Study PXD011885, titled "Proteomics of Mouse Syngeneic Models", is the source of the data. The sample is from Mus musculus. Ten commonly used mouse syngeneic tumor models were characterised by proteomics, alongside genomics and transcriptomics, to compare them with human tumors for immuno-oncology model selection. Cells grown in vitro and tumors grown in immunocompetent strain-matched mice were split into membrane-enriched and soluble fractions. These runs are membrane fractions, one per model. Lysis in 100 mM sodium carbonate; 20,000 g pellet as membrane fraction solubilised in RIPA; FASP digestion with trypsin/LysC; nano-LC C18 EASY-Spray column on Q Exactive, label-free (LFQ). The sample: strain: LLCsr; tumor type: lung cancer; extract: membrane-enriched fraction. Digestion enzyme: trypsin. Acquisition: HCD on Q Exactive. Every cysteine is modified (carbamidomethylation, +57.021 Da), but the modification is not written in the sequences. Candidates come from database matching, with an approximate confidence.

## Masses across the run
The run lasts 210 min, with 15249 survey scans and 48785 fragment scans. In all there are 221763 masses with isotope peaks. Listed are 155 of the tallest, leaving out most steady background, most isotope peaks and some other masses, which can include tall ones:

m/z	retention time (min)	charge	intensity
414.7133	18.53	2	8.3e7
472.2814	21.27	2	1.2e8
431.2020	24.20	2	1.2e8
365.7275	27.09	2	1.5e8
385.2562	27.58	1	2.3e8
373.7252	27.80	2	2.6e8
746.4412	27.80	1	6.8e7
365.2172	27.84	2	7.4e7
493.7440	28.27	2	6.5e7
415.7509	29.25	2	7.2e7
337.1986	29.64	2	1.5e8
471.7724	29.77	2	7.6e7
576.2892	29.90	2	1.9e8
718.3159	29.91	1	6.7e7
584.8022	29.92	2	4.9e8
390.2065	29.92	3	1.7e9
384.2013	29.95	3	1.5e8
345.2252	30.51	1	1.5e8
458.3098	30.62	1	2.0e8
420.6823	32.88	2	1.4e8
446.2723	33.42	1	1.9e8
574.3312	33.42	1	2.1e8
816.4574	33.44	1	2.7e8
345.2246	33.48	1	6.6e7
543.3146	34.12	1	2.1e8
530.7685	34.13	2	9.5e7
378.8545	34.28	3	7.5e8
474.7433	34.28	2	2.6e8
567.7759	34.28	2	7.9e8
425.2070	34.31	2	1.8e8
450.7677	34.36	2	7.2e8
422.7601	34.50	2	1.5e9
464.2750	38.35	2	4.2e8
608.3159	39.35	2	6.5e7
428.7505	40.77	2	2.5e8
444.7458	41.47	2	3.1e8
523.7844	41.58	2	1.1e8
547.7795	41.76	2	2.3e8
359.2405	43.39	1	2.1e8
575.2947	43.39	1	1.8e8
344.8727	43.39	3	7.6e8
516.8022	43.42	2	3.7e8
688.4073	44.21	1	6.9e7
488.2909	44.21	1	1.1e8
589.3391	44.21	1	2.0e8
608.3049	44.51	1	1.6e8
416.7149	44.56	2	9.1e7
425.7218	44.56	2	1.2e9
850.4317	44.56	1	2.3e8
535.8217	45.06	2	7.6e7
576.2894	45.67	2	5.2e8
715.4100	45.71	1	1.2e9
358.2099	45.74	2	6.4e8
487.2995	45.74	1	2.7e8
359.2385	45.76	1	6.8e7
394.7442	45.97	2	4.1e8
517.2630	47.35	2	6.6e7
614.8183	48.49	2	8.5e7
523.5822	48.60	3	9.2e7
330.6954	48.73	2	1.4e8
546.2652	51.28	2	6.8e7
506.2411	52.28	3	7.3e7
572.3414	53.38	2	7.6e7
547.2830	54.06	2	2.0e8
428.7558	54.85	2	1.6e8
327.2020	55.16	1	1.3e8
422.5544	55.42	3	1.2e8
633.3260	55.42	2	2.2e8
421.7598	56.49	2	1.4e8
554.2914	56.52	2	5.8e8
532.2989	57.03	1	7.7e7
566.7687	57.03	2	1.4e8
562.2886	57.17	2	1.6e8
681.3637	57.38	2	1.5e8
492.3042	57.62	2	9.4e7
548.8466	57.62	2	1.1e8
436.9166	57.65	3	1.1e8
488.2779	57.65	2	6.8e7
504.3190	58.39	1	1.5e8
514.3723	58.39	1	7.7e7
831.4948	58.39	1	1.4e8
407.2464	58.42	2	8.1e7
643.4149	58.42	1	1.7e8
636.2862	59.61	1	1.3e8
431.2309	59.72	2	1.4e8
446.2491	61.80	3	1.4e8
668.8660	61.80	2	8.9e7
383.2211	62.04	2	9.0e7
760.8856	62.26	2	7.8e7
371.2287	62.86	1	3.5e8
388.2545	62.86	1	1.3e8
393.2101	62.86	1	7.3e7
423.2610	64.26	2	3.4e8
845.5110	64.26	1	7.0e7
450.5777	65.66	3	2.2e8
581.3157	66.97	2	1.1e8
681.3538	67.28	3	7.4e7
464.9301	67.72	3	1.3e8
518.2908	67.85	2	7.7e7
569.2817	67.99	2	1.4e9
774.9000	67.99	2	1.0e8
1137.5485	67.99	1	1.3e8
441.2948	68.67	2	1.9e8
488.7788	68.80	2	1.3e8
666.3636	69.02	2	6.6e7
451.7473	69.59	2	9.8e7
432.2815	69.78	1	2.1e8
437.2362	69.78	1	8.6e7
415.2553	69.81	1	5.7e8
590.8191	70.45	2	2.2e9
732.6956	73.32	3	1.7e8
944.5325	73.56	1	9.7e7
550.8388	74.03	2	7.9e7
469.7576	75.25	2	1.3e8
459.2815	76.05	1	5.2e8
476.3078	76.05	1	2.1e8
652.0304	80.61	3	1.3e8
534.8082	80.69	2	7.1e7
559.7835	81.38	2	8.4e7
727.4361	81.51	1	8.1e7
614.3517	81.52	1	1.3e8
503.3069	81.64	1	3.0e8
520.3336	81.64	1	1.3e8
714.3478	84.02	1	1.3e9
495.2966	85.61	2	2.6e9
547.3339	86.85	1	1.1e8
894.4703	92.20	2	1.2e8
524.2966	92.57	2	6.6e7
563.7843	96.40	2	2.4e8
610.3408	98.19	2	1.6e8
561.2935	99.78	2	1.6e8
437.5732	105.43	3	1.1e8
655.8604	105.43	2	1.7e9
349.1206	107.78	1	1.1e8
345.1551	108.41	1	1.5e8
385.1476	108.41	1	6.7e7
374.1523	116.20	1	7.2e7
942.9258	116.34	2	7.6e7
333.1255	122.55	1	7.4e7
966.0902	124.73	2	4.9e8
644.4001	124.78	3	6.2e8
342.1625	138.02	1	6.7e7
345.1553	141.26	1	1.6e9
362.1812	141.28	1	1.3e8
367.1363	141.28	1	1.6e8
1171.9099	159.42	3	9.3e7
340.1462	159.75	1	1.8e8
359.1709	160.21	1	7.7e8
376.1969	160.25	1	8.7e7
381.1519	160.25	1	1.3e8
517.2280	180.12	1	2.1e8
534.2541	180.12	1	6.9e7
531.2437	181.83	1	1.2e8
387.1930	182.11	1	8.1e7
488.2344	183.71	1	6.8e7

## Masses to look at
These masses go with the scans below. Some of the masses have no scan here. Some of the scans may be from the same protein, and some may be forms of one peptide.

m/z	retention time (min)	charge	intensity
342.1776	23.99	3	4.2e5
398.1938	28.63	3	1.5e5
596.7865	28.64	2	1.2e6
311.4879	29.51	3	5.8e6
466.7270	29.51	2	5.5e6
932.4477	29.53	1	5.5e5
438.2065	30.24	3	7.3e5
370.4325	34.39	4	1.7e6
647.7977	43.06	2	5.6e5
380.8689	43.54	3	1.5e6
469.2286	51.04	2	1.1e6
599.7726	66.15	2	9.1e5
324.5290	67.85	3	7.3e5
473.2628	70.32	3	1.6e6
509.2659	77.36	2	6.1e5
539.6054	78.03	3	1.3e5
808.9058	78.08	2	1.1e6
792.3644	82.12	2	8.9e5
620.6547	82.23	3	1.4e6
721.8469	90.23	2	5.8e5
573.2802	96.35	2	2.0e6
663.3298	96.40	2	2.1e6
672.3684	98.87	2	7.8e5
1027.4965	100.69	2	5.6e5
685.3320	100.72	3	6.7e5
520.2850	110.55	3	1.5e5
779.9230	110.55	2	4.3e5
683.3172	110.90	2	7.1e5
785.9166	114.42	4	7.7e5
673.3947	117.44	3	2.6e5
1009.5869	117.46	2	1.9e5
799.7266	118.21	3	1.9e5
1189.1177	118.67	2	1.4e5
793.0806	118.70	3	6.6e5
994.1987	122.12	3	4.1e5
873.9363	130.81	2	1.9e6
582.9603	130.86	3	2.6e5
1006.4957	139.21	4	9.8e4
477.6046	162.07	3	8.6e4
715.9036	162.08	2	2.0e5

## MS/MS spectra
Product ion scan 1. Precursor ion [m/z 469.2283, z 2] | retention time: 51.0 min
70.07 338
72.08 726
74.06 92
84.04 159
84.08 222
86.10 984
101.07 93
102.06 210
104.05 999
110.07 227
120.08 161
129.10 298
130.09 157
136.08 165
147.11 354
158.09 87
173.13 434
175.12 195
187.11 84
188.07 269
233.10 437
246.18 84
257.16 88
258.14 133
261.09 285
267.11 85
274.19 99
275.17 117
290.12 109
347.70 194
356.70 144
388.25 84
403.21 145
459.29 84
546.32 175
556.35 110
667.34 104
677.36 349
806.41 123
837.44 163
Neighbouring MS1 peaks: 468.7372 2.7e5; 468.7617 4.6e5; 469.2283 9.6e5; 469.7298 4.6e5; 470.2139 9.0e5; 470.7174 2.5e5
Leading candidate: MEMSALQK
Match confidence: 0.99
Lower-ranked matches: nothing close
Protein: Chromodomain-helicase-DNA-binding protein 1 (Chd1, P40201)
Peak annotations:
- imm M, 104.05
- imm L/I, 86.10
- a(2), 233.10
- y(1), 147.11
- y(6), 677.36
- y(1)-H2O, 129.10
- b(2), 261.09
- imm K-NH3, 84.08
- imm E, 102.06
- y(5), 546.32
- imm E-H2O, 84.04
- y(1)-NH3, 130.09
- y(2)-NH3, 258.14
- y(7), 806.41
- y(2), 275.17
- internal MSA, 290.12
- imm Q, 101.07
- y(2)-H2O, 257.16
- y(3), 388.25
- y(4), 459.29

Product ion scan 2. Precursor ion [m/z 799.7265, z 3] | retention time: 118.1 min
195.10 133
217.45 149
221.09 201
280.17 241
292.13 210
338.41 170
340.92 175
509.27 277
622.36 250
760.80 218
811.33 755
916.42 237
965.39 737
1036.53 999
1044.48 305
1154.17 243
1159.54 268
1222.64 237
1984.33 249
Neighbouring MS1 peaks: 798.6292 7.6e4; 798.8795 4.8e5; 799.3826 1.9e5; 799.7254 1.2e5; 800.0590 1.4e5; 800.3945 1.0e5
Leading candidate: AETHENEPGPLSVGDELLSQFK
Match confidence: 0.90
Lower-ranked matches: nothing close
Protein: Chromodomain-helicase-DNA-binding protein 1 (Chd1, P40201)
Peak annotations:
- y(9), 1036.53
- b(7), 811.33
- b(9), 965.39
- y(4), 509.27
- y(5), 622.36
- y(11), 1222.64

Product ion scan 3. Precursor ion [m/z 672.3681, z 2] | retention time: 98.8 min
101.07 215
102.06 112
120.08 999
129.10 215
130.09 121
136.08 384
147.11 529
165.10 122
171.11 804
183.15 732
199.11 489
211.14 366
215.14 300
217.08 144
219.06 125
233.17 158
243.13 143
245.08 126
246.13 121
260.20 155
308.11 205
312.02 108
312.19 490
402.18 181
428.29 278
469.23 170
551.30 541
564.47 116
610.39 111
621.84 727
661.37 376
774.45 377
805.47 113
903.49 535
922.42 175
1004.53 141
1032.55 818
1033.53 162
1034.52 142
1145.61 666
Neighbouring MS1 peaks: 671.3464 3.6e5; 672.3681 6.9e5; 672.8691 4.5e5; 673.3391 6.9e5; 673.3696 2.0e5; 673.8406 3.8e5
Leading candidate: TPLEELCLQIK
Match confidence: 0.99
Lower-ranked matches: nothing close
Protein: ATP-dependent DNA/RNA helicase DHX36 (Dhx36, Q8VHK9)
Peak annotations:
- y(8), 1032.55
- a(2), 171.11
- internal PL-CO, 183.15
- y(10)^2+, 621.84
- y(9), 1145.61
- y(7), 903.49
- y(1), 147.11
- b(3), 312.19
- b(2), 199.11
- y(6), 774.45
- y(5), 661.37
- internal PL, 211.14
- internal LE-CO, 215.14
- y(1)-H2O, 129.10
- imm Q, 101.07
- internal CLQ, 402.18
- internal PLEE, 469.23
- y(2), 260.20
- internal LE, 243.13
- y(1)-NH3, 130.09
- imm E, 102.06

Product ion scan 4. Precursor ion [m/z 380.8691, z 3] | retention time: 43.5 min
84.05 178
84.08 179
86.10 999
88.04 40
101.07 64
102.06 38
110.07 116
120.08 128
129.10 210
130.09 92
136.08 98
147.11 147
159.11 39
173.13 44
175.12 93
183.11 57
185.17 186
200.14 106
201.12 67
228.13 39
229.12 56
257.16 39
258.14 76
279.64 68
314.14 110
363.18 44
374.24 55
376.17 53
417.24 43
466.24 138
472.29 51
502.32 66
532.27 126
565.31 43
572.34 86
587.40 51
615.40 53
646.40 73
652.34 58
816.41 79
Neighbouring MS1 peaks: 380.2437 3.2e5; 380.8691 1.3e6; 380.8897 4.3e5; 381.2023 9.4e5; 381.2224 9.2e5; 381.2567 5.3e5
Leading candidate: HTHLSVSFGR
Match confidence: 0.99
Lower-ranked matches: nothing close
Protein: Immunoglobulin superfamily member 8 (Igsf8, Q8R366)
Peak annotations:
- imm L/I, 86.10
- y(4), 466.24
- imm F, 120.08
- imm H, 110.07
- y(1), 175.12
- b(5)-H2O^2+, 279.64
- y(6), 652.34
- b(3), 376.17
- y(5), 565.31

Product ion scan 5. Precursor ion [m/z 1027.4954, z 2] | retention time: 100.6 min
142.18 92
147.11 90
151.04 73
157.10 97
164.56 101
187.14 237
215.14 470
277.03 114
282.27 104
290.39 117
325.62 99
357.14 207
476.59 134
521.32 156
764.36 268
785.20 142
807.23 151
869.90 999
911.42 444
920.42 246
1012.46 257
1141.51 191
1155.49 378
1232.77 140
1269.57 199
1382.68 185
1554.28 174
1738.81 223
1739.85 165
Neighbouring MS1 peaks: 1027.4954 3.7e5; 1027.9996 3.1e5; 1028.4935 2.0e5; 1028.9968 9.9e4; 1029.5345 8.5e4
Leading candidate: TLTPSGDLQETFSGMDQVK
Match confidence: 0.99
Lower-ranked matches: nothing close
Protein: Presequence protease, mitochondrial (Pitrm1, Q8K411)
Peak annotations:
- y(16)^2+, 869.90
- b(2), 215.14
- y(8), 911.42
- y(7), 764.36
- y(9), 1012.46
- y(17)^2+, 920.42
- a(2), 187.14
- y(16), 1738.81
- internal PSGD, 357.14
- y(11), 1269.57
- y(10), 1141.51
- y(12), 1382.68
- y(1), 147.11

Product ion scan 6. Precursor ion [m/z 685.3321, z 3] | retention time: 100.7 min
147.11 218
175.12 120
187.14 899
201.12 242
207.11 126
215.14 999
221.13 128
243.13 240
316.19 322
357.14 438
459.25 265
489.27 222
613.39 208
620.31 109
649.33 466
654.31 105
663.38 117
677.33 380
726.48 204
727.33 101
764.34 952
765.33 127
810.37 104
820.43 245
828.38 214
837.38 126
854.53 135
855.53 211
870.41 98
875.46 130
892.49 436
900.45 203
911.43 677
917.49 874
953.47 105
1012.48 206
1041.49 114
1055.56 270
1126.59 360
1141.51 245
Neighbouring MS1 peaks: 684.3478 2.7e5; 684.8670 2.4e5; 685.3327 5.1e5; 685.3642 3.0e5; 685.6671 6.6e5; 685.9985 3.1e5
The same neutral mass as scan 5, at another charge and at about the same time. Recurring here: that scan's b(2), y(1), y(8), y(9) and y(10).
Leading candidate: TLTPSGDLQETFSGMDQVK
Match confidence: 0.99
Lower-ranked matches: nothing close
Protein: Presequence protease, mitochondrial (Pitrm1, Q8K411)
Peak annotations:
- b(2), 215.14
- a(2), 187.14
- y(8), 911.43
- internal PSGD, 357.14
- y(6), 677.33
- b(3), 316.19
- y(10), 1141.51
- y(4), 489.27
- y(1), 147.11
- y(9), 1012.48
- y(5), 620.31
- b(7)-H2O, 654.31

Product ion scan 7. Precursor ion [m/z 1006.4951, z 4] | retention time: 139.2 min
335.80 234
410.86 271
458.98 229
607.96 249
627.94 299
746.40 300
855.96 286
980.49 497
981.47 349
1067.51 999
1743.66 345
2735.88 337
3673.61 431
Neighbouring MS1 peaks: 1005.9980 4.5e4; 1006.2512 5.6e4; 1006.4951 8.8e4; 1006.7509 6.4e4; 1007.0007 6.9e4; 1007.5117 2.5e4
Leading candidate: FAVESLVPSSLSLMHSPPDAQNMSEVSLSPMEISTFR with an M+2 precursor
Match confidence: 0.55
Lower-ranked matches: other, 0.45
Protein: Alpha-mannosidase 2 (Man2a1, P27046), if the peptide is right
Peak annotations:
- y(9), 1067.51
- y(8), 980.49
- b(7), 746.40

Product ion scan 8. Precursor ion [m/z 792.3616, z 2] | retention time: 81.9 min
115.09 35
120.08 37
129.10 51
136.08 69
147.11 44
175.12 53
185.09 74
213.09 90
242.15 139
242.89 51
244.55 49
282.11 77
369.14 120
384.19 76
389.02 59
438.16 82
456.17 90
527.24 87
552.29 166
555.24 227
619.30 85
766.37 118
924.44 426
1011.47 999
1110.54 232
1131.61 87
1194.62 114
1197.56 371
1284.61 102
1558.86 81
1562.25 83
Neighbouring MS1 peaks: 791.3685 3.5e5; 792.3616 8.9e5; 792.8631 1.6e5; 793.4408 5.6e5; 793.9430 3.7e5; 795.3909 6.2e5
Leading candidate: DPSSSVSGTFGCLGGR
Match confidence: 0.99
Lower-ranked matches: nothing close
Protein: Netrin receptor UNC5B (Unc5b, Q8K1S3)
Peak annotations:
- y(10), 1011.47
- y(9), 924.44
- y(12), 1197.56
- y(11), 1110.54
- b(6)-H2O, 555.24
- b(4)-H2O, 369.14
- y(7), 766.37
- y(13), 1284.61
- b(2), 213.09
- b(5)-H2O, 456.17
- y(6), 619.30
- b(3)-H2O, 282.11
- a(2), 185.09
- y(1), 175.12
- imm F, 120.08

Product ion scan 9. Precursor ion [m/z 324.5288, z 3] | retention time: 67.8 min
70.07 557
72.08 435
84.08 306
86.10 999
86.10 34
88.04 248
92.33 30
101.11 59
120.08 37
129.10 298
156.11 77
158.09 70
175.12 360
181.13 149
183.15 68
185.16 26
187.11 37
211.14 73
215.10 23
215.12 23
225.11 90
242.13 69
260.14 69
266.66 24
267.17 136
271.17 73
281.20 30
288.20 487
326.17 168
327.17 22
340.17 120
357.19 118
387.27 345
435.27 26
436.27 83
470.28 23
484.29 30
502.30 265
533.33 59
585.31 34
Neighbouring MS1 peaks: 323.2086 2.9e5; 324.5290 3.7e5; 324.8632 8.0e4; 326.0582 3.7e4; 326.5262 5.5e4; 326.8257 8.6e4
Leading candidate: KMPLDVLR
Match confidence: 0.99
Lower-ranked matches: nothing close
Protein: Ras-related protein Rab-12 (Rab12, P35283)
Peak annotations:
- imm L/I, 86.10
- imm P, 70.07
- y(2), 288.20
- imm V, 72.08
- y(1), 175.12
- y(3), 387.27
- imm K-NH3, 84.08
- y(4), 502.30
- imm D, 88.04
- internal PLD, 326.17
- b(3)-NH3, 340.17
- b(3), 357.19
- y(2)-NH3, 271.17
- internal PL, 211.14
- y(1)-NH3, 158.09
- b(2), 260.14
- b(2)-H2O, 242.13
- internal PL-CO, 183.15
- a(1), 101.11
- internal DV-CO, 187.11
- b(5), 585.31
- y(4)-H2O, 484.29
- b(4), 470.28
- internal DV, 215.10

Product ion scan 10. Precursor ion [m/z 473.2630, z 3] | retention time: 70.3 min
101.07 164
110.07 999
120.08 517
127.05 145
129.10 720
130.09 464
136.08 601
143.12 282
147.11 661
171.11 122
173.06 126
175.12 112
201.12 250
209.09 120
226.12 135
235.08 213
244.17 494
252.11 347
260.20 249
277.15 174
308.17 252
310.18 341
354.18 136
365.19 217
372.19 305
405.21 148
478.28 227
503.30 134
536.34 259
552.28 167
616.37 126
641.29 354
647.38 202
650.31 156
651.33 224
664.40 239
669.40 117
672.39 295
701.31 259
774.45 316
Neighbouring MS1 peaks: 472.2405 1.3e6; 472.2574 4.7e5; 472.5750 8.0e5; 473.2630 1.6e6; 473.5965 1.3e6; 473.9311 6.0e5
Leading candidate: NKEPGDIQYLIK
Match confidence: 0.99
Lower-ranked matches: nothing close
Protein: Chromodomain-helicase-DNA-binding protein 1 (Chd1, P40201)
Peak annotations:
- y(1)-H2O, 129.10
- y(1), 147.11
- imm Y, 136.08
- y(1)-NH3, 130.09
- b(6), 641.29
- b(3), 372.19
- y(4), 536.34
- y(2), 260.20
- y(5), 664.40
- y(5)-NH3, 647.38
- imm Q, 101.07
- internal IQY, 405.21
- b(3)-H2O, 354.18
- b(2)-NH3, 226.12

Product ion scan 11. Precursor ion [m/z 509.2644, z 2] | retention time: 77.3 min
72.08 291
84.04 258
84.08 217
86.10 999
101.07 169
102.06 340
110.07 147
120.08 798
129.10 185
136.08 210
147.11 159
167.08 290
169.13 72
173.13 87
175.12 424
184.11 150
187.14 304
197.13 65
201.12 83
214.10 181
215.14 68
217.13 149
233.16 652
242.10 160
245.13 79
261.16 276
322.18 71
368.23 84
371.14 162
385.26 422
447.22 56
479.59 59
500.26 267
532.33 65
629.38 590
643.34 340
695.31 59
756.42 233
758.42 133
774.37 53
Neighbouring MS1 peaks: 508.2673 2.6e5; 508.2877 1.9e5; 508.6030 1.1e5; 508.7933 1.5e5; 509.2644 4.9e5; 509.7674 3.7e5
Leading candidate: QMEPFPLR
Match confidence: 0.99
Lower-ranked matches: nothing close
Protein: Peptide deformylase, mitochondrial (Pdf, S4R2K0)
Peak annotations:
- imm L/I, 86.10
- imm F, 120.08
- y(5), 629.38
- y(1), 175.12
- y(3), 385.26
- imm E, 102.06
- precursor-H2O^2+, 500.26
- imm E-H2O, 84.04
- a(1), 101.07
- b(3)-H2O, 371.14
- b(2)-H2O, 242.10
- internal PF-CO, 217.13
- y(6), 758.42
- y(3)-NH3, 368.23
- internal PF, 245.13
- y(4), 532.33

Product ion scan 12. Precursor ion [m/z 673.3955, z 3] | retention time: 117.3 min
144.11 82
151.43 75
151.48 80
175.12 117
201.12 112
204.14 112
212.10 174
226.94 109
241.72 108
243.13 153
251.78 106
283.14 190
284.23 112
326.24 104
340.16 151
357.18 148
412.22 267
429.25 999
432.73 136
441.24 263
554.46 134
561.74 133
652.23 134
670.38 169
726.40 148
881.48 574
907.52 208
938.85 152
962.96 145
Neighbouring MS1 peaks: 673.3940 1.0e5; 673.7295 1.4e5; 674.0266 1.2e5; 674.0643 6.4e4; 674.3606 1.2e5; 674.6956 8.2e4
Leading candidate: LSLPGTGVSLLVPNGAIPQGK
Match confidence: 0.90
Lower-ranked matches: nothing close
Protein: Netrin receptor UNC5B (Unc5b, Q8K1S3)
Peak annotations:
- y(4), 429.25
- y(9), 881.48
- y(4)-NH3, 412.22
- y(9)^2+, 441.24
- b(10)-H2O, 907.52
- internal PQG, 283.14
- internal PN, 212.10
- y(7), 670.38
- internal PNGA, 340.16
- y(9)-NH3^2+, 432.73
- y(2), 204.14
- b(2), 201.12

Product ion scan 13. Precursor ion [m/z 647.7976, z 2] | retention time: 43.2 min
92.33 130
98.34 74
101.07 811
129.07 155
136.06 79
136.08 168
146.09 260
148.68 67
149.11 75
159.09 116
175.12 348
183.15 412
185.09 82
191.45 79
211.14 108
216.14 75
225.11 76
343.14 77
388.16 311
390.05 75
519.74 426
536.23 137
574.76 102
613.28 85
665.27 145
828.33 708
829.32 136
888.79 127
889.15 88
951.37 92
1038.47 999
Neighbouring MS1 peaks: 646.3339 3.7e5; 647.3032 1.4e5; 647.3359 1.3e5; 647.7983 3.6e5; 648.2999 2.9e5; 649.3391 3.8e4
Leading candidate: AGQPIYECNSR
Match confidence: 0.99
Lower-ranked matches: nothing close
Protein: Histone-lysine N-methyltransferase SUV39H1 (Suv39h1, O54864)
Peak annotations:
- y(8), 1038.47
- a(2), 101.07
- y(6), 828.33
- y(8)^2+, 519.74
- internal PI-CO, 183.15
- y(1), 175.12
- imm Y, 136.08
- b(2), 129.07
- y(5), 665.27
- y(4), 536.23
- internal PI, 211.14
- y(9)-H2O^2+, 574.76

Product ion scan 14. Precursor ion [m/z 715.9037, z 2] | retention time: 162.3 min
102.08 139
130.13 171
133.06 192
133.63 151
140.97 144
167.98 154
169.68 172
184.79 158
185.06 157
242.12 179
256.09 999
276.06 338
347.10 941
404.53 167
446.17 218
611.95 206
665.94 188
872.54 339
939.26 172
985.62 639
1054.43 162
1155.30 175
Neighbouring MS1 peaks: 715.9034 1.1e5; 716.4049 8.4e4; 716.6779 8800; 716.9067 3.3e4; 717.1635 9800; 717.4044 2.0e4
Leading candidate: DCAVLSAILDLIK
Match confidence: 0.90
Lower-ranked matches: nothing close
Protein: ATP-dependent DNA/RNA helicase DHX36 (Dhx36, Q8VHK9)
Peak annotations:
- b(3), 347.10
- y(9), 985.62
- y(8), 872.54
- b(2), 276.06
- b(4), 446.17

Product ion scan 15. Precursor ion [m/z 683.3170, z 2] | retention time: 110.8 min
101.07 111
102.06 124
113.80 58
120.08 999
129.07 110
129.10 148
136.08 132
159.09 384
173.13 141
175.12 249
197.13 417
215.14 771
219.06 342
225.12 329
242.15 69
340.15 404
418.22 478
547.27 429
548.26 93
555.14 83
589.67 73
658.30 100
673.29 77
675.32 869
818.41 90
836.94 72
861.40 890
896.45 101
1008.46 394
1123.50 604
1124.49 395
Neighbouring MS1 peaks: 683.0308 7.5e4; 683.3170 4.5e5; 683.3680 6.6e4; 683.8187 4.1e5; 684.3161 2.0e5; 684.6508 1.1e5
Leading candidate: ELDFWQEGWR
Match confidence: 0.99
Lower-ranked matches: nothing close
Protein: Presequence protease, mitochondrial (Pitrm1, Q8K411)
Peak annotations:
- imm F, 120.08
- y(6), 861.40
- y(5), 675.32
- a(2), 215.14
- y(8), 1123.50
- y(3), 418.22
- y(4), 547.27
- b(3)-H2O, 340.15
- y(7), 1008.46
- imm W, 159.09
- b(2)-H2O, 225.12
- y(1), 175.12
- a(1), 102.06
- imm Q, 101.07
- y(5)-NH3, 658.30
- b(5)-H2O, 673.29

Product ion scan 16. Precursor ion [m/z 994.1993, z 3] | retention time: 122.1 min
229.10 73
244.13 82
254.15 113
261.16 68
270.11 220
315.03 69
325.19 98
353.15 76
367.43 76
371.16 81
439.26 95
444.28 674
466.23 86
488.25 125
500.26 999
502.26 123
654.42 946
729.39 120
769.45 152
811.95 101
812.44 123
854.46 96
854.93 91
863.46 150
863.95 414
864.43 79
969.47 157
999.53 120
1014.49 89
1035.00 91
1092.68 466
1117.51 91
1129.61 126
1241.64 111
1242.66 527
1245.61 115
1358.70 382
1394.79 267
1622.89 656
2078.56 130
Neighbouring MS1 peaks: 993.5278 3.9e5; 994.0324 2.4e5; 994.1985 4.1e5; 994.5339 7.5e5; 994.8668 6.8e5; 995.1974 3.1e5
Leading candidate: GPVYALQDSADKIPMTNSPLLDPLPSLK
Match confidence: 0.90
Lower-ranked matches: nothing close
Protein: Netrin receptor UNC5B (Unc5b, Q8K1S3)
Peak annotations:
- y(6), 654.42
- y(4), 444.28
- y(15), 1622.89
- y(10), 1092.68
- b(13), 1358.70
- y(13), 1394.79
- y(7), 769.45
- b(5), 488.25
- y(15)^2+ iso1, 812.44
- b(7), 729.39
- b(12), 1245.61
- b(3), 254.15
- y(15)^2+, 811.95
- internal PLLD, 439.26
- b(11), 1117.51
- internal DK, 244.13
- internal PM, 229.10

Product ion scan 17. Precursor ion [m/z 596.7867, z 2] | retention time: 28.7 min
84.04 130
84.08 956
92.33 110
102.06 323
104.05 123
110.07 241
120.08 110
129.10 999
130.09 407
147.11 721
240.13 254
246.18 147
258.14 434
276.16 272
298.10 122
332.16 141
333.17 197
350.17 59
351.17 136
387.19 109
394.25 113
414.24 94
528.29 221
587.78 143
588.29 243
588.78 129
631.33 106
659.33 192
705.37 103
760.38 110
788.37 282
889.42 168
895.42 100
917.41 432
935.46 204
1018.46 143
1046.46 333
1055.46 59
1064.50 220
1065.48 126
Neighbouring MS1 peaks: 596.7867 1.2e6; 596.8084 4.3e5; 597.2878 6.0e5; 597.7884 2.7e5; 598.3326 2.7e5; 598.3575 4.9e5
Leading candidate: RSAVNMEEEK
Match confidence: 0.99
Lower-ranked matches: nothing close
Protein: Alpha-mannosidase 2 (Man2a1, P27046)
Peak annotations:
- y(1)-H2O, 129.10
- imm K-NH3, 84.08
- y(1), 147.11
- y(2)-H2O, 258.14
- b(8), 917.41
- y(1)-NH3, 130.09
- b(9), 1046.46
- imm E, 102.06
- b(7), 788.37
- y(2), 276.16
- b(5), 528.29
- b(6), 659.33
- a(8), 889.42
- precursor-H2O^2+, 587.78
- y(9)-H2O, 1018.46
- imm E-H2O, 84.04
- imm M, 104.05
- a(7), 760.38
- y(3)-H2O, 387.19
- a(6), 631.33
- b(4), 414.24

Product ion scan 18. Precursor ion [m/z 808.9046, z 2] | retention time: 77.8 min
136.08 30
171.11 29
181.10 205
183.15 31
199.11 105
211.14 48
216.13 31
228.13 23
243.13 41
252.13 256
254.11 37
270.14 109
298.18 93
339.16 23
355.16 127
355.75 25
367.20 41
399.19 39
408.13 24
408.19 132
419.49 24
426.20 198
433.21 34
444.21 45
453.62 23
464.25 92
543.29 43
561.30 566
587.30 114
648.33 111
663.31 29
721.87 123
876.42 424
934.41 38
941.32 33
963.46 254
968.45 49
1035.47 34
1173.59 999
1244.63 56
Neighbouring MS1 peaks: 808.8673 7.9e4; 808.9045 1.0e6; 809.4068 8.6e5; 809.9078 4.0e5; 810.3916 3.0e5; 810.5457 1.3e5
Leading candidate: SSPTAPLSPMSPPGYK
Match confidence: 0.99
Lower-ranked matches: nothing close
Protein: Gap junction alpha-1 protein (Gja1, P23242)
Peak annotations:
- y(11), 1173.59
- y(5), 561.30
- y(8), 876.42
- internal PPG, 252.13
- y(9), 963.46
- internal PT-H2O, 181.10
- b(5)-H2O, 426.20
- b(4)-H2O, 355.16
- y(14)^2+, 721.87
- y(11)^2+, 587.30
- y(6), 648.33
- internal PTA, 270.14
- internal PT, 199.11
- internal PLS, 298.18
- y(4), 464.25
- y(12), 1244.63
- internal PL, 211.14
- b(5), 444.21
- y(3), 367.20
- b(3)-H2O, 254.11
- internal PL-CO, 183.15
- imm Y, 136.08
- internal PT-CO, 171.11

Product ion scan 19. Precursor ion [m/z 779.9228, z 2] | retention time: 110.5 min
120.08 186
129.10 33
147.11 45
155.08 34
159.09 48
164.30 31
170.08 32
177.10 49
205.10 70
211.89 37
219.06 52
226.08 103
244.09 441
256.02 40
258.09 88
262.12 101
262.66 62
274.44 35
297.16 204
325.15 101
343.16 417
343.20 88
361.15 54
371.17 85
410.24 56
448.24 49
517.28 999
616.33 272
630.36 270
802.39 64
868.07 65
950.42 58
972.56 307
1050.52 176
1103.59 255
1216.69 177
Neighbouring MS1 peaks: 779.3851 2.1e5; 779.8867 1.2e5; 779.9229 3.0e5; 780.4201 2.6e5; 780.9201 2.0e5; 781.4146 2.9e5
Leading candidate: ENVIMTQILPCIK
Match confidence: 0.99
Lower-ranked matches: nothing close
Protein: Serine/threonine-protein phosphatase 2A 65 kDa regulatory subunit A alpha isoform (Ppp2r1a, Q76MZ3)
Peak annotations:
- y(4), 517.28
- b(2), 244.09
- b(3), 343.16
- y(5), 630.36
- y(9), 1103.59
- y(10), 1216.69
- b(2)-H2O, 226.08
- b(3)-H2O, 325.15
- internal PC, 258.09
- internal TQI, 343.20
- internal LPC, 371.17
- internal MTQ, 361.15
- y(1), 147.11
- y(1)-H2O, 129.10

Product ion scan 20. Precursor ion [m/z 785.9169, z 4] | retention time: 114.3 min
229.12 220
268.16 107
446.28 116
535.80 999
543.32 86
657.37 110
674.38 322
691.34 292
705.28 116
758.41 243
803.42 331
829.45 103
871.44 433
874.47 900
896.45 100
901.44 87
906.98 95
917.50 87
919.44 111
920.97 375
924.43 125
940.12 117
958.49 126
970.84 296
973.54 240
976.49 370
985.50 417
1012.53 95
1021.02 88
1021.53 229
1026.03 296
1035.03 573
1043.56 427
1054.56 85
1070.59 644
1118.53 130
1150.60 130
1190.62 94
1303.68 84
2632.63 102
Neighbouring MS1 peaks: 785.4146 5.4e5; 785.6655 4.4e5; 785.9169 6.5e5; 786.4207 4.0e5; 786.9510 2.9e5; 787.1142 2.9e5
Leading candidate: EVPLDHEVLLQCRPPEGVPVAEVEWLK with an M+2 precursor
Match confidence: 0.90
Lower-ranked matches: nothing close
Protein: Netrin receptor UNC5B (Unc5b, Q8K1S3)
Peak annotations:
- y(9)^2+, 535.80
- y(7), 874.47
- y(9), 1070.59
- b(18)^2+, 1035.03
- b(17)^2+, 985.50
- b(17)-H2O^2+, 976.49
- y(6), 803.42
- y(5), 674.38
- b(18)-H2O^2+, 1026.03
- y(25)^3+, 970.84
- b(6), 691.34
- y(8), 973.54
- b(2), 229.12
- y(3), 446.28
- b(8), 919.44
- y(5)-NH3, 657.37
- internal PVA, 268.16
- b(8)-H2O, 901.44

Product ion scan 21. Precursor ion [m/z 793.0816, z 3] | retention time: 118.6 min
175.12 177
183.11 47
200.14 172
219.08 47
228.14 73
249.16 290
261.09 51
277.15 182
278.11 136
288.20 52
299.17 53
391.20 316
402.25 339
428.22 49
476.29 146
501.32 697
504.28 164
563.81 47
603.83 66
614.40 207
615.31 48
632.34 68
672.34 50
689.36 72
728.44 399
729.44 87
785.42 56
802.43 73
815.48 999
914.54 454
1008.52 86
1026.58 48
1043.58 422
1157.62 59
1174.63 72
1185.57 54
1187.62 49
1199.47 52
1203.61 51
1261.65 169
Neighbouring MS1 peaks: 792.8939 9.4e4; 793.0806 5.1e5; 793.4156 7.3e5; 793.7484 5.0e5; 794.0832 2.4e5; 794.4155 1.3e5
Leading candidate: LYNIQGIEGQSMEVSNIVNIR
Match confidence: 0.99
Lower-ranked matches: nothing close
Protein: Alpha-mannosidase 2 (Man2a1, P27046)
Peak annotations:
- y(7), 815.48
- y(4), 501.32
- y(8), 914.54
- y(9), 1043.58
- y(6), 728.44
- y(3), 402.25
- b(3), 391.20
- a(2), 249.16
- y(5), 614.40
- b(2), 277.15
- y(1), 175.12
- internal NI-CO, 200.14
- y(11), 1261.65
- b(4), 504.28
- a(4), 476.29
- internal YN, 278.11
- internal NI, 228.14
- b(6), 689.36
- y(10), 1174.63
- b(5), 632.34
- b(7)-NH3, 785.42
- internal IQG, 299.17
- y(2), 288.20
- internal ME, 261.09
- b(11), 1203.61
- b(6)-NH3, 672.34
- internal QGIE, 428.22
- b(5)-NH3, 615.31
- internal SM, 219.08

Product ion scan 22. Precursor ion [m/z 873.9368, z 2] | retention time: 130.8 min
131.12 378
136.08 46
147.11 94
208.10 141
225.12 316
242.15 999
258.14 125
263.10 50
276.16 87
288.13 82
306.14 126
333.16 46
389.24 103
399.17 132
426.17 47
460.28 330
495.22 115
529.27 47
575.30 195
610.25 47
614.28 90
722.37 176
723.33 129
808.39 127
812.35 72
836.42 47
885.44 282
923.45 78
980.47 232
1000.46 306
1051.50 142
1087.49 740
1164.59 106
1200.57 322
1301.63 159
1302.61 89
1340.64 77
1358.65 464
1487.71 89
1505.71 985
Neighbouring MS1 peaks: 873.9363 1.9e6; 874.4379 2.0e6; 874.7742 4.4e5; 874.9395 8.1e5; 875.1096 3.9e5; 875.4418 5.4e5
Leading candidate: IQFGTLSDYFDALEK
Match confidence: 0.99
Lower-ranked matches: nothing close
Protein: Alpha-mannosidase 2 (Man2a1, P27046)
Peak annotations:
- b(2), 242.15
- y(13), 1505.71
- y(9), 1087.49
- y(4), 460.28
- y(10), 1200.57
- b(2)-NH3, 225.12
- y(8), 1000.46
- y(7), 885.44
- y(5), 575.30
- y(6), 722.37
- y(11), 1301.63
- y(14)-H2O^2+, 808.39
- internal FGT, 306.14
- y(2)-H2O, 258.14
- y(3), 389.24
- y(1), 147.11
- y(13)-H2O, 1487.71
- y(2), 276.16
- internal FGT-H2O, 288.13
- internal FD, 263.10
- b(5)-H2O, 529.27
- internal DYF, 426.17
- internal QFG, 333.16
- imm Y, 136.08
Probably co-isolated: AQDIEAGDGTTSVVIIAGSLLDSCTK (3+, m/z 874.44): y(4) 495.22, y(5) 610.25, y(6) 723.33, y(7) 836.42, y(8) 923.45, y(9) 980.47, y(10) 1051.50, y(11) 1164.59

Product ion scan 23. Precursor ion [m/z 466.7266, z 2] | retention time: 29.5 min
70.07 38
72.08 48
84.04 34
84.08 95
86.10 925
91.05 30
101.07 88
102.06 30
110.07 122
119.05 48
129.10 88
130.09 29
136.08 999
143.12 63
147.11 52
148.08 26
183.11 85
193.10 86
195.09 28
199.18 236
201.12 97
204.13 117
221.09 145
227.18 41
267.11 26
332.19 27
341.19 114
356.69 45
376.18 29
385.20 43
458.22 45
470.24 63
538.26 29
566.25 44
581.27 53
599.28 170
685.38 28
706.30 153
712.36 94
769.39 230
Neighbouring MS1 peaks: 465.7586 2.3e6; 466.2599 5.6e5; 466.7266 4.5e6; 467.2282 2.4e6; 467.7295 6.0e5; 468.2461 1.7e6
Leading candidate: YGIEEHGK
Match confidence: 0.99
Lower-ranked matches: nothing close
Protein: Gap junction alpha-1 protein (Gja1, P23242)
Peak annotations:
- imm Y, 136.08
- imm L/I, 86.10
- y(7), 769.39
- y(5), 599.28
- b(2), 221.09
- imm H, 110.07
- y(2), 204.13
- y(3), 341.19
- imm K-NH3, 84.08
- y(6), 712.36
- y(1)-H2O, 129.10
- a(2), 193.10
- y(4), 470.24
- y(5)-H2O, 581.27
- y(1), 147.11
- precursor-NH3^2+, 458.22
- y(6)^2+, 356.69
- y(7)^2+, 385.20
- imm E-H2O, 84.04
- imm E, 102.06
- y(1)-NH3, 130.09
- internal HG, 195.09
- internal EH, 267.11

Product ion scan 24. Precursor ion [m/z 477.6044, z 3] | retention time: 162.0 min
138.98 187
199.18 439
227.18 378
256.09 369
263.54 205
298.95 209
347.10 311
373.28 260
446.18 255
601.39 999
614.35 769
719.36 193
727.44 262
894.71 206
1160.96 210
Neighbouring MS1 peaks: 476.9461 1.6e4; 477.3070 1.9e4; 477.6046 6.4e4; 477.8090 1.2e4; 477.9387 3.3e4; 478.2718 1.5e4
Leading candidate: DCAVLSAILDLIK
Match confidence: 0.90
Lower-ranked matches: nothing close
Protein: ATP-dependent DNA/RNA helicase DHX36 (Dhx36, Q8VHK9)
Peak annotations:
- y(5), 601.39
- b(3), 347.10
- y(3), 373.28
- b(4), 446.18

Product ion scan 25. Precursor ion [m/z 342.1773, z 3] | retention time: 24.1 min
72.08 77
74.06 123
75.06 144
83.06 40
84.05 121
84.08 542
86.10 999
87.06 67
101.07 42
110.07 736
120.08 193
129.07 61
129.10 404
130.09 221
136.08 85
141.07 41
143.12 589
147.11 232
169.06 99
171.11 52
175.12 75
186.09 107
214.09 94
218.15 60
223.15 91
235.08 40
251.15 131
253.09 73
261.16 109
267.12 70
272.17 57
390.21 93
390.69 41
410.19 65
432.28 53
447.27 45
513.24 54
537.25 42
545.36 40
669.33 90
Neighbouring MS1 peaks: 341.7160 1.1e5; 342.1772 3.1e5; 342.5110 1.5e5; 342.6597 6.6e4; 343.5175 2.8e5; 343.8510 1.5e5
Leading candidate: GLGQGVHDNK
Match confidence: 0.99
Lower-ranked matches: nothing close
Protein: Alpha-mannosidase 2 (Man2a1, P27046)
Peak annotations:
- imm L/I, 86.10
- imm H, 110.07
- a(2), 143.12
- imm K-NH3, 84.08
- y(1)-H2O, 129.10
- y(1), 147.11
- y(1)-NH3, 130.09
- y(1)^2+, 74.06
- imm Q-NH3, 84.05
- y(2), 261.16
- internal GQ, 186.09
- y(6), 669.33
- imm V, 72.08
- internal HD, 253.09
- imm N, 87.06
- y(4), 513.24
- b(2), 171.11
- imm Q, 101.07
- y(7)-NH3^2+, 390.69

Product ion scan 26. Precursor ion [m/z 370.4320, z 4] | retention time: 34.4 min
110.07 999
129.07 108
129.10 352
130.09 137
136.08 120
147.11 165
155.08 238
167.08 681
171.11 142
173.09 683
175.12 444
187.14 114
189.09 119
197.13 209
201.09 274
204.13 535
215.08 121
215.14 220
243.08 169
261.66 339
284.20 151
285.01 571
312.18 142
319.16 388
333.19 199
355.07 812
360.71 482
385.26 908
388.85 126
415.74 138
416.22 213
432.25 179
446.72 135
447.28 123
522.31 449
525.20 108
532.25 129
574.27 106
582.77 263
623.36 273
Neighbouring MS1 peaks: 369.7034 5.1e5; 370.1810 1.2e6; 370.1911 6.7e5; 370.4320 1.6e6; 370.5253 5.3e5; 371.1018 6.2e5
Leading candidate: not identified

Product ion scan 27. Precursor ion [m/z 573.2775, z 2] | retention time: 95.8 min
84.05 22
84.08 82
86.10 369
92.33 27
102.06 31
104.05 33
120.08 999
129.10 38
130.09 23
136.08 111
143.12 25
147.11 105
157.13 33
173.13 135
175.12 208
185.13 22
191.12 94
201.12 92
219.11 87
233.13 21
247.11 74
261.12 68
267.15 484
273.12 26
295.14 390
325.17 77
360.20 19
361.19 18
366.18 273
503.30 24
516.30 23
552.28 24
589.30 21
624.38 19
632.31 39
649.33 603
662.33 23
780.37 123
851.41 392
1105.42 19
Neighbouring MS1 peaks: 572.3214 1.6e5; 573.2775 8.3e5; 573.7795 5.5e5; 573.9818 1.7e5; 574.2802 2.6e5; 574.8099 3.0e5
Leading candidate: FFAMPYVDR
Match confidence: 0.99
Lower-ranked matches: nothing close
Protein: Large ribosomal subunit protein uL29m (Mrpl47, Q8K2Y7)
Peak annotations:
- imm F, 120.08
- y(5), 649.33
- a(2), 267.15
- y(7), 851.41
- b(2), 295.14
- b(3), 366.18
- y(1), 175.12
- y(6), 780.37
- imm Y, 136.08
- internal FA-CO, 191.12
- internal FA, 219.11
- y(5)^2+, 325.17
- internal PY, 261.12
- y(5)-NH3, 632.31
- imm M, 104.05
- y(2)-NH3, 273.12
- internal PY-CO, 233.13

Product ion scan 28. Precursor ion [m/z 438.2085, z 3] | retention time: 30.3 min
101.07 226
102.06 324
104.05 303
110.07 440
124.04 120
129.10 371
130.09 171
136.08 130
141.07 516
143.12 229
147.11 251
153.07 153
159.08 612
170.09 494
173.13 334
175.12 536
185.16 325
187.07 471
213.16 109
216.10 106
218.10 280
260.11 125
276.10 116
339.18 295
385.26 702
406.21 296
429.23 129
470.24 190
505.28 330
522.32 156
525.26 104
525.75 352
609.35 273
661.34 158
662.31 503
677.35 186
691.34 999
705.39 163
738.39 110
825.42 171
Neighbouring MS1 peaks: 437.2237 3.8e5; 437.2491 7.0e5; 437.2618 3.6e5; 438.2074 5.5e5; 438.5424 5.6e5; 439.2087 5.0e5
Leading candidate: NMQNSESHPLR
Match confidence: 0.99
Lower-ranked matches: nothing close
Protein: Receptor-type tyrosine-protein phosphatase eta (Ptprj, Q64455)
Peak annotations:
- y(3), 385.26
- y(1), 175.12
- imm H, 110.07
- y(9)-NH3^2+, 525.75
- imm E, 102.06
- imm M, 104.05
- a(2), 218.10
- y(5), 609.35
- imm Q, 101.07
- y(8)^2+, 470.24
- y(7), 825.42
- y(4), 522.32
- y(6), 738.39
- y(9)-H2O^2+, 525.26

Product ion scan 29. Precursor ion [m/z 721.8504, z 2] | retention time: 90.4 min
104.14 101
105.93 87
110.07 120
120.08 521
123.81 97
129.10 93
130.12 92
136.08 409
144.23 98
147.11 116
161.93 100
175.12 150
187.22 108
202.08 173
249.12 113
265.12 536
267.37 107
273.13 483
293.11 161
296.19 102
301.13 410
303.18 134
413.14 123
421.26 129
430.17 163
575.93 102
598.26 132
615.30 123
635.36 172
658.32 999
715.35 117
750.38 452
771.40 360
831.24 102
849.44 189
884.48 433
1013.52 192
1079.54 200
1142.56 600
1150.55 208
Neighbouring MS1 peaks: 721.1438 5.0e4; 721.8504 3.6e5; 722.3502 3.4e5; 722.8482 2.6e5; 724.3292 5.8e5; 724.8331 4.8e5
Leading candidate: NWEEIIPEEQR
Match confidence: 0.99
Lower-ranked matches: nothing close
Protein: Chromodomain-helicase-DNA-binding protein 1 (Chd1, P40201)
Peak annotations:
- y(5), 658.32
- y(9), 1142.56
- a(2), 273.13
- y(7), 884.48
- b(2), 301.13
- y(6), 771.40
- y(8), 1013.52
- b(3), 430.17
- y(1), 175.12
- y(2), 303.18
- b(3)-NH3, 413.14

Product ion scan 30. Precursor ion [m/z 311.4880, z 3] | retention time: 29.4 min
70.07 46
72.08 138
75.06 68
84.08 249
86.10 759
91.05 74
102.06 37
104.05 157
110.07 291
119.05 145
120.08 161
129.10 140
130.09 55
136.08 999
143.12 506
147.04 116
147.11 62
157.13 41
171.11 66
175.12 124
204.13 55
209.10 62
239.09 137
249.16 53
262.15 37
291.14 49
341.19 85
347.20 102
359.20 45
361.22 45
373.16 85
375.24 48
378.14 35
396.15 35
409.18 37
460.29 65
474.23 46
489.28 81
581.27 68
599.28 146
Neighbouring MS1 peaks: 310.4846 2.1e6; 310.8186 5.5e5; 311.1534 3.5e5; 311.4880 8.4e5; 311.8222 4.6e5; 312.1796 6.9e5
The same neutral mass as scan 23, at another charge and at about the same time. Shared peaks include scan 23's y(1), y(2), y(3) and y(5).
Leading candidate: YGIEEHGK
Match confidence: 0.99
Lower-ranked matches: nothing close
Protein: Gap junction alpha-1 protein (Gja1, P23242)
Peak annotations:
- imm Y, 136.08
- imm L/I, 86.10
- internal GI-CO, 143.12
- imm H, 110.07
- imm K-NH3, 84.08
- y(5), 599.28
- y(1)-H2O, 129.10
- y(3), 341.19
- y(5)-H2O, 581.27
- internal GI, 171.11
- y(1), 147.11
- y(1)-NH3, 130.09
- y(2), 204.13
- y(5)-H2O^2+, 291.14
- imm E, 102.06
- internal EEH, 396.15
- internal EEH-H2O, 378.14

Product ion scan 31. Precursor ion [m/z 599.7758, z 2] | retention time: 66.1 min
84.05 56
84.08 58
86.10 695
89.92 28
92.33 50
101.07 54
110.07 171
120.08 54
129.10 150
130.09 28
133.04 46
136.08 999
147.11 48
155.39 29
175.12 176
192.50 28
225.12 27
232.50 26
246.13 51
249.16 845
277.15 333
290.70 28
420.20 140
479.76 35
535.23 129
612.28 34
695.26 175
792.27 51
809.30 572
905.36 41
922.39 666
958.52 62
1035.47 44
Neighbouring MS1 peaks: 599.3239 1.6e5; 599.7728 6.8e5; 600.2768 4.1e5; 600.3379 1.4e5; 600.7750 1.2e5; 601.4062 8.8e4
Leading candidate: YLLNCDNMR
Match confidence: 0.90
Lower-ranked matches: nothing close
Protein: Presequence protease, mitochondrial (Pitrm1, Q8K411)
Peak annotations:
- imm Y, 136.08
- a(2), 249.16
- imm L/I, 86.10
- y(7), 922.39
- y(6), 809.30
- b(2), 277.15
- y(1), 175.12
- y(5), 695.26
- y(3), 420.20
- y(4), 535.23
- y(6)-NH3, 792.27
- imm C(cam), 133.04
- y(8), 1035.47
- y(7)-NH3, 905.36

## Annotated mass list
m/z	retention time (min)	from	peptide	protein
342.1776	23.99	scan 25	GLGQGVHDNK	Man2a1
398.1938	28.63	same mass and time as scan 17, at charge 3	RSAVNMEEEK	Man2a1
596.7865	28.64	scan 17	RSAVNMEEEK	Man2a1
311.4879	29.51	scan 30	YGIEEHGK	Gja1
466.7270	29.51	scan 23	YGIEEHGK	Gja1
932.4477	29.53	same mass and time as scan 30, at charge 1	YGIEEHGK	Gja1
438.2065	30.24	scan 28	NMQNSESHPLR	Ptprj
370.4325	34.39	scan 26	not assigned	-
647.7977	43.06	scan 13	AGQPIYECNSR	Suv39h1
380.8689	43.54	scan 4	HTHLSVSFGR	Igsf8
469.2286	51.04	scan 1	MEMSALQK	Chd1
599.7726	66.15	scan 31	YLLNCDNMR	Pitrm1
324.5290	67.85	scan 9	KMPLDVLR	Rab12
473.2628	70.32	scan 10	NKEPGDIQYLIK	Chd1
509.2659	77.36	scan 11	QMEPFPLR	Pdf
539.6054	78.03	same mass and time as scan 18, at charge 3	SSPTAPLSPMSPPGYK	Gja1
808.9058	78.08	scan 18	SSPTAPLSPMSPPGYK	Gja1
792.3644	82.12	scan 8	DPSSSVSGTFGCLGGR	Unc5b
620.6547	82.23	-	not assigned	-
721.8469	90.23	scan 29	NWEEIIPEEQR	Chd1
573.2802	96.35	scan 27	FFAMPYVDR	Mrpl47
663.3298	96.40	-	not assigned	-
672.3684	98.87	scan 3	TPLEELCLQIK	Dhx36
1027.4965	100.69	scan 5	TLTPSGDLQETFSGMDQVK	Pitrm1
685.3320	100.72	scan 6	TLTPSGDLQETFSGMDQVK	Pitrm1
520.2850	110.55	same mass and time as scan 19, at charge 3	ENVIMTQILPCIK	Ppp2r1a
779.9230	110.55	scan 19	ENVIMTQILPCIK	Ppp2r1a
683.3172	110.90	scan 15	ELDFWQEGWR	Pitrm1
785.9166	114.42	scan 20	EVPLDHEVLLQCRPPEGVPVAEVEWLK with an M+2 precursor	Unc5b
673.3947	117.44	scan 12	LSLPGTGVSLLVPNGAIPQGK	Unc5b
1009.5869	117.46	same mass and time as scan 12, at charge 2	LSLPGTGVSLLVPNGAIPQGK	Unc5b
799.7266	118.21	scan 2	AETHENEPGPLSVGDELLSQFK	Chd1
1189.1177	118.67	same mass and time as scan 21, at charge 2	LYNIQGIEGQSMEVSNIVNIR	Man2a1
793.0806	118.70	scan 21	LYNIQGIEGQSMEVSNIVNIR	Man2a1
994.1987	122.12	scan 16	GPVYALQDSADKIPMTNSPLLDPLPSLK	Unc5b
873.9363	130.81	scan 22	IQFGTLSDYFDALEK	Man2a1
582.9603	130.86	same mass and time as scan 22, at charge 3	IQFGTLSDYFDALEK	Man2a1
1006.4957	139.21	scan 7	FAVESLVPSSLSLMHSPPDAQNMSEVSLSPMEISTFR with an M+2 precursor (uncertain)	Man2a1, if the peptide is right
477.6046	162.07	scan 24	DCAVLSAILDLIK	Dhx36
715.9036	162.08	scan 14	DCAVLSAILDLIK	Dhx36

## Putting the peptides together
- Scans 1, 2, 10 and 29: 4 peptides of Chromodomain-helicase-DNA-binding protein 1 (Chd1, P40201). These scans cover residues 308-319, 714-721, 997-1018 and 1040-1050 of its 1711 residues.
- Scans 3, 14 and 24: 2 peptides of ATP-dependent DNA/RNA helicase DHX36 (Dhx36, Q8VHK9). These scans cover residues 627-637 and 969-981 of its 1001 residues.
- Scans 5, 6, 15 and 31: 3 peptides of Presequence protease, mitochondrial (Pitrm1, Q8K411). These scans cover residues 174-183, 729-747 and 771-779 of its 1036 residues.
- Scans 8, 12, 16 and 20: 4 peptides of Netrin receptor UNC5B (Unc5b, Q8K1S3). These scans cover residues 163-189, 454-481 and 540-576 of its 945 residues.
- Scans 17, 21, 22 and 25: 4 peptides of Alpha-mannosidase 2 (Man2a1, P27046). These scans cover residues 458-472, 852-872, 966-975 and 988-997 of its 1150 residues. Scan 7 may belong here too.
- Scans 18, 23 and 30: 2 peptides of Gap junction alpha-1 protein (Gja1, P23242). These scans cover residues 137-144 and 272-287 of its 382 residues.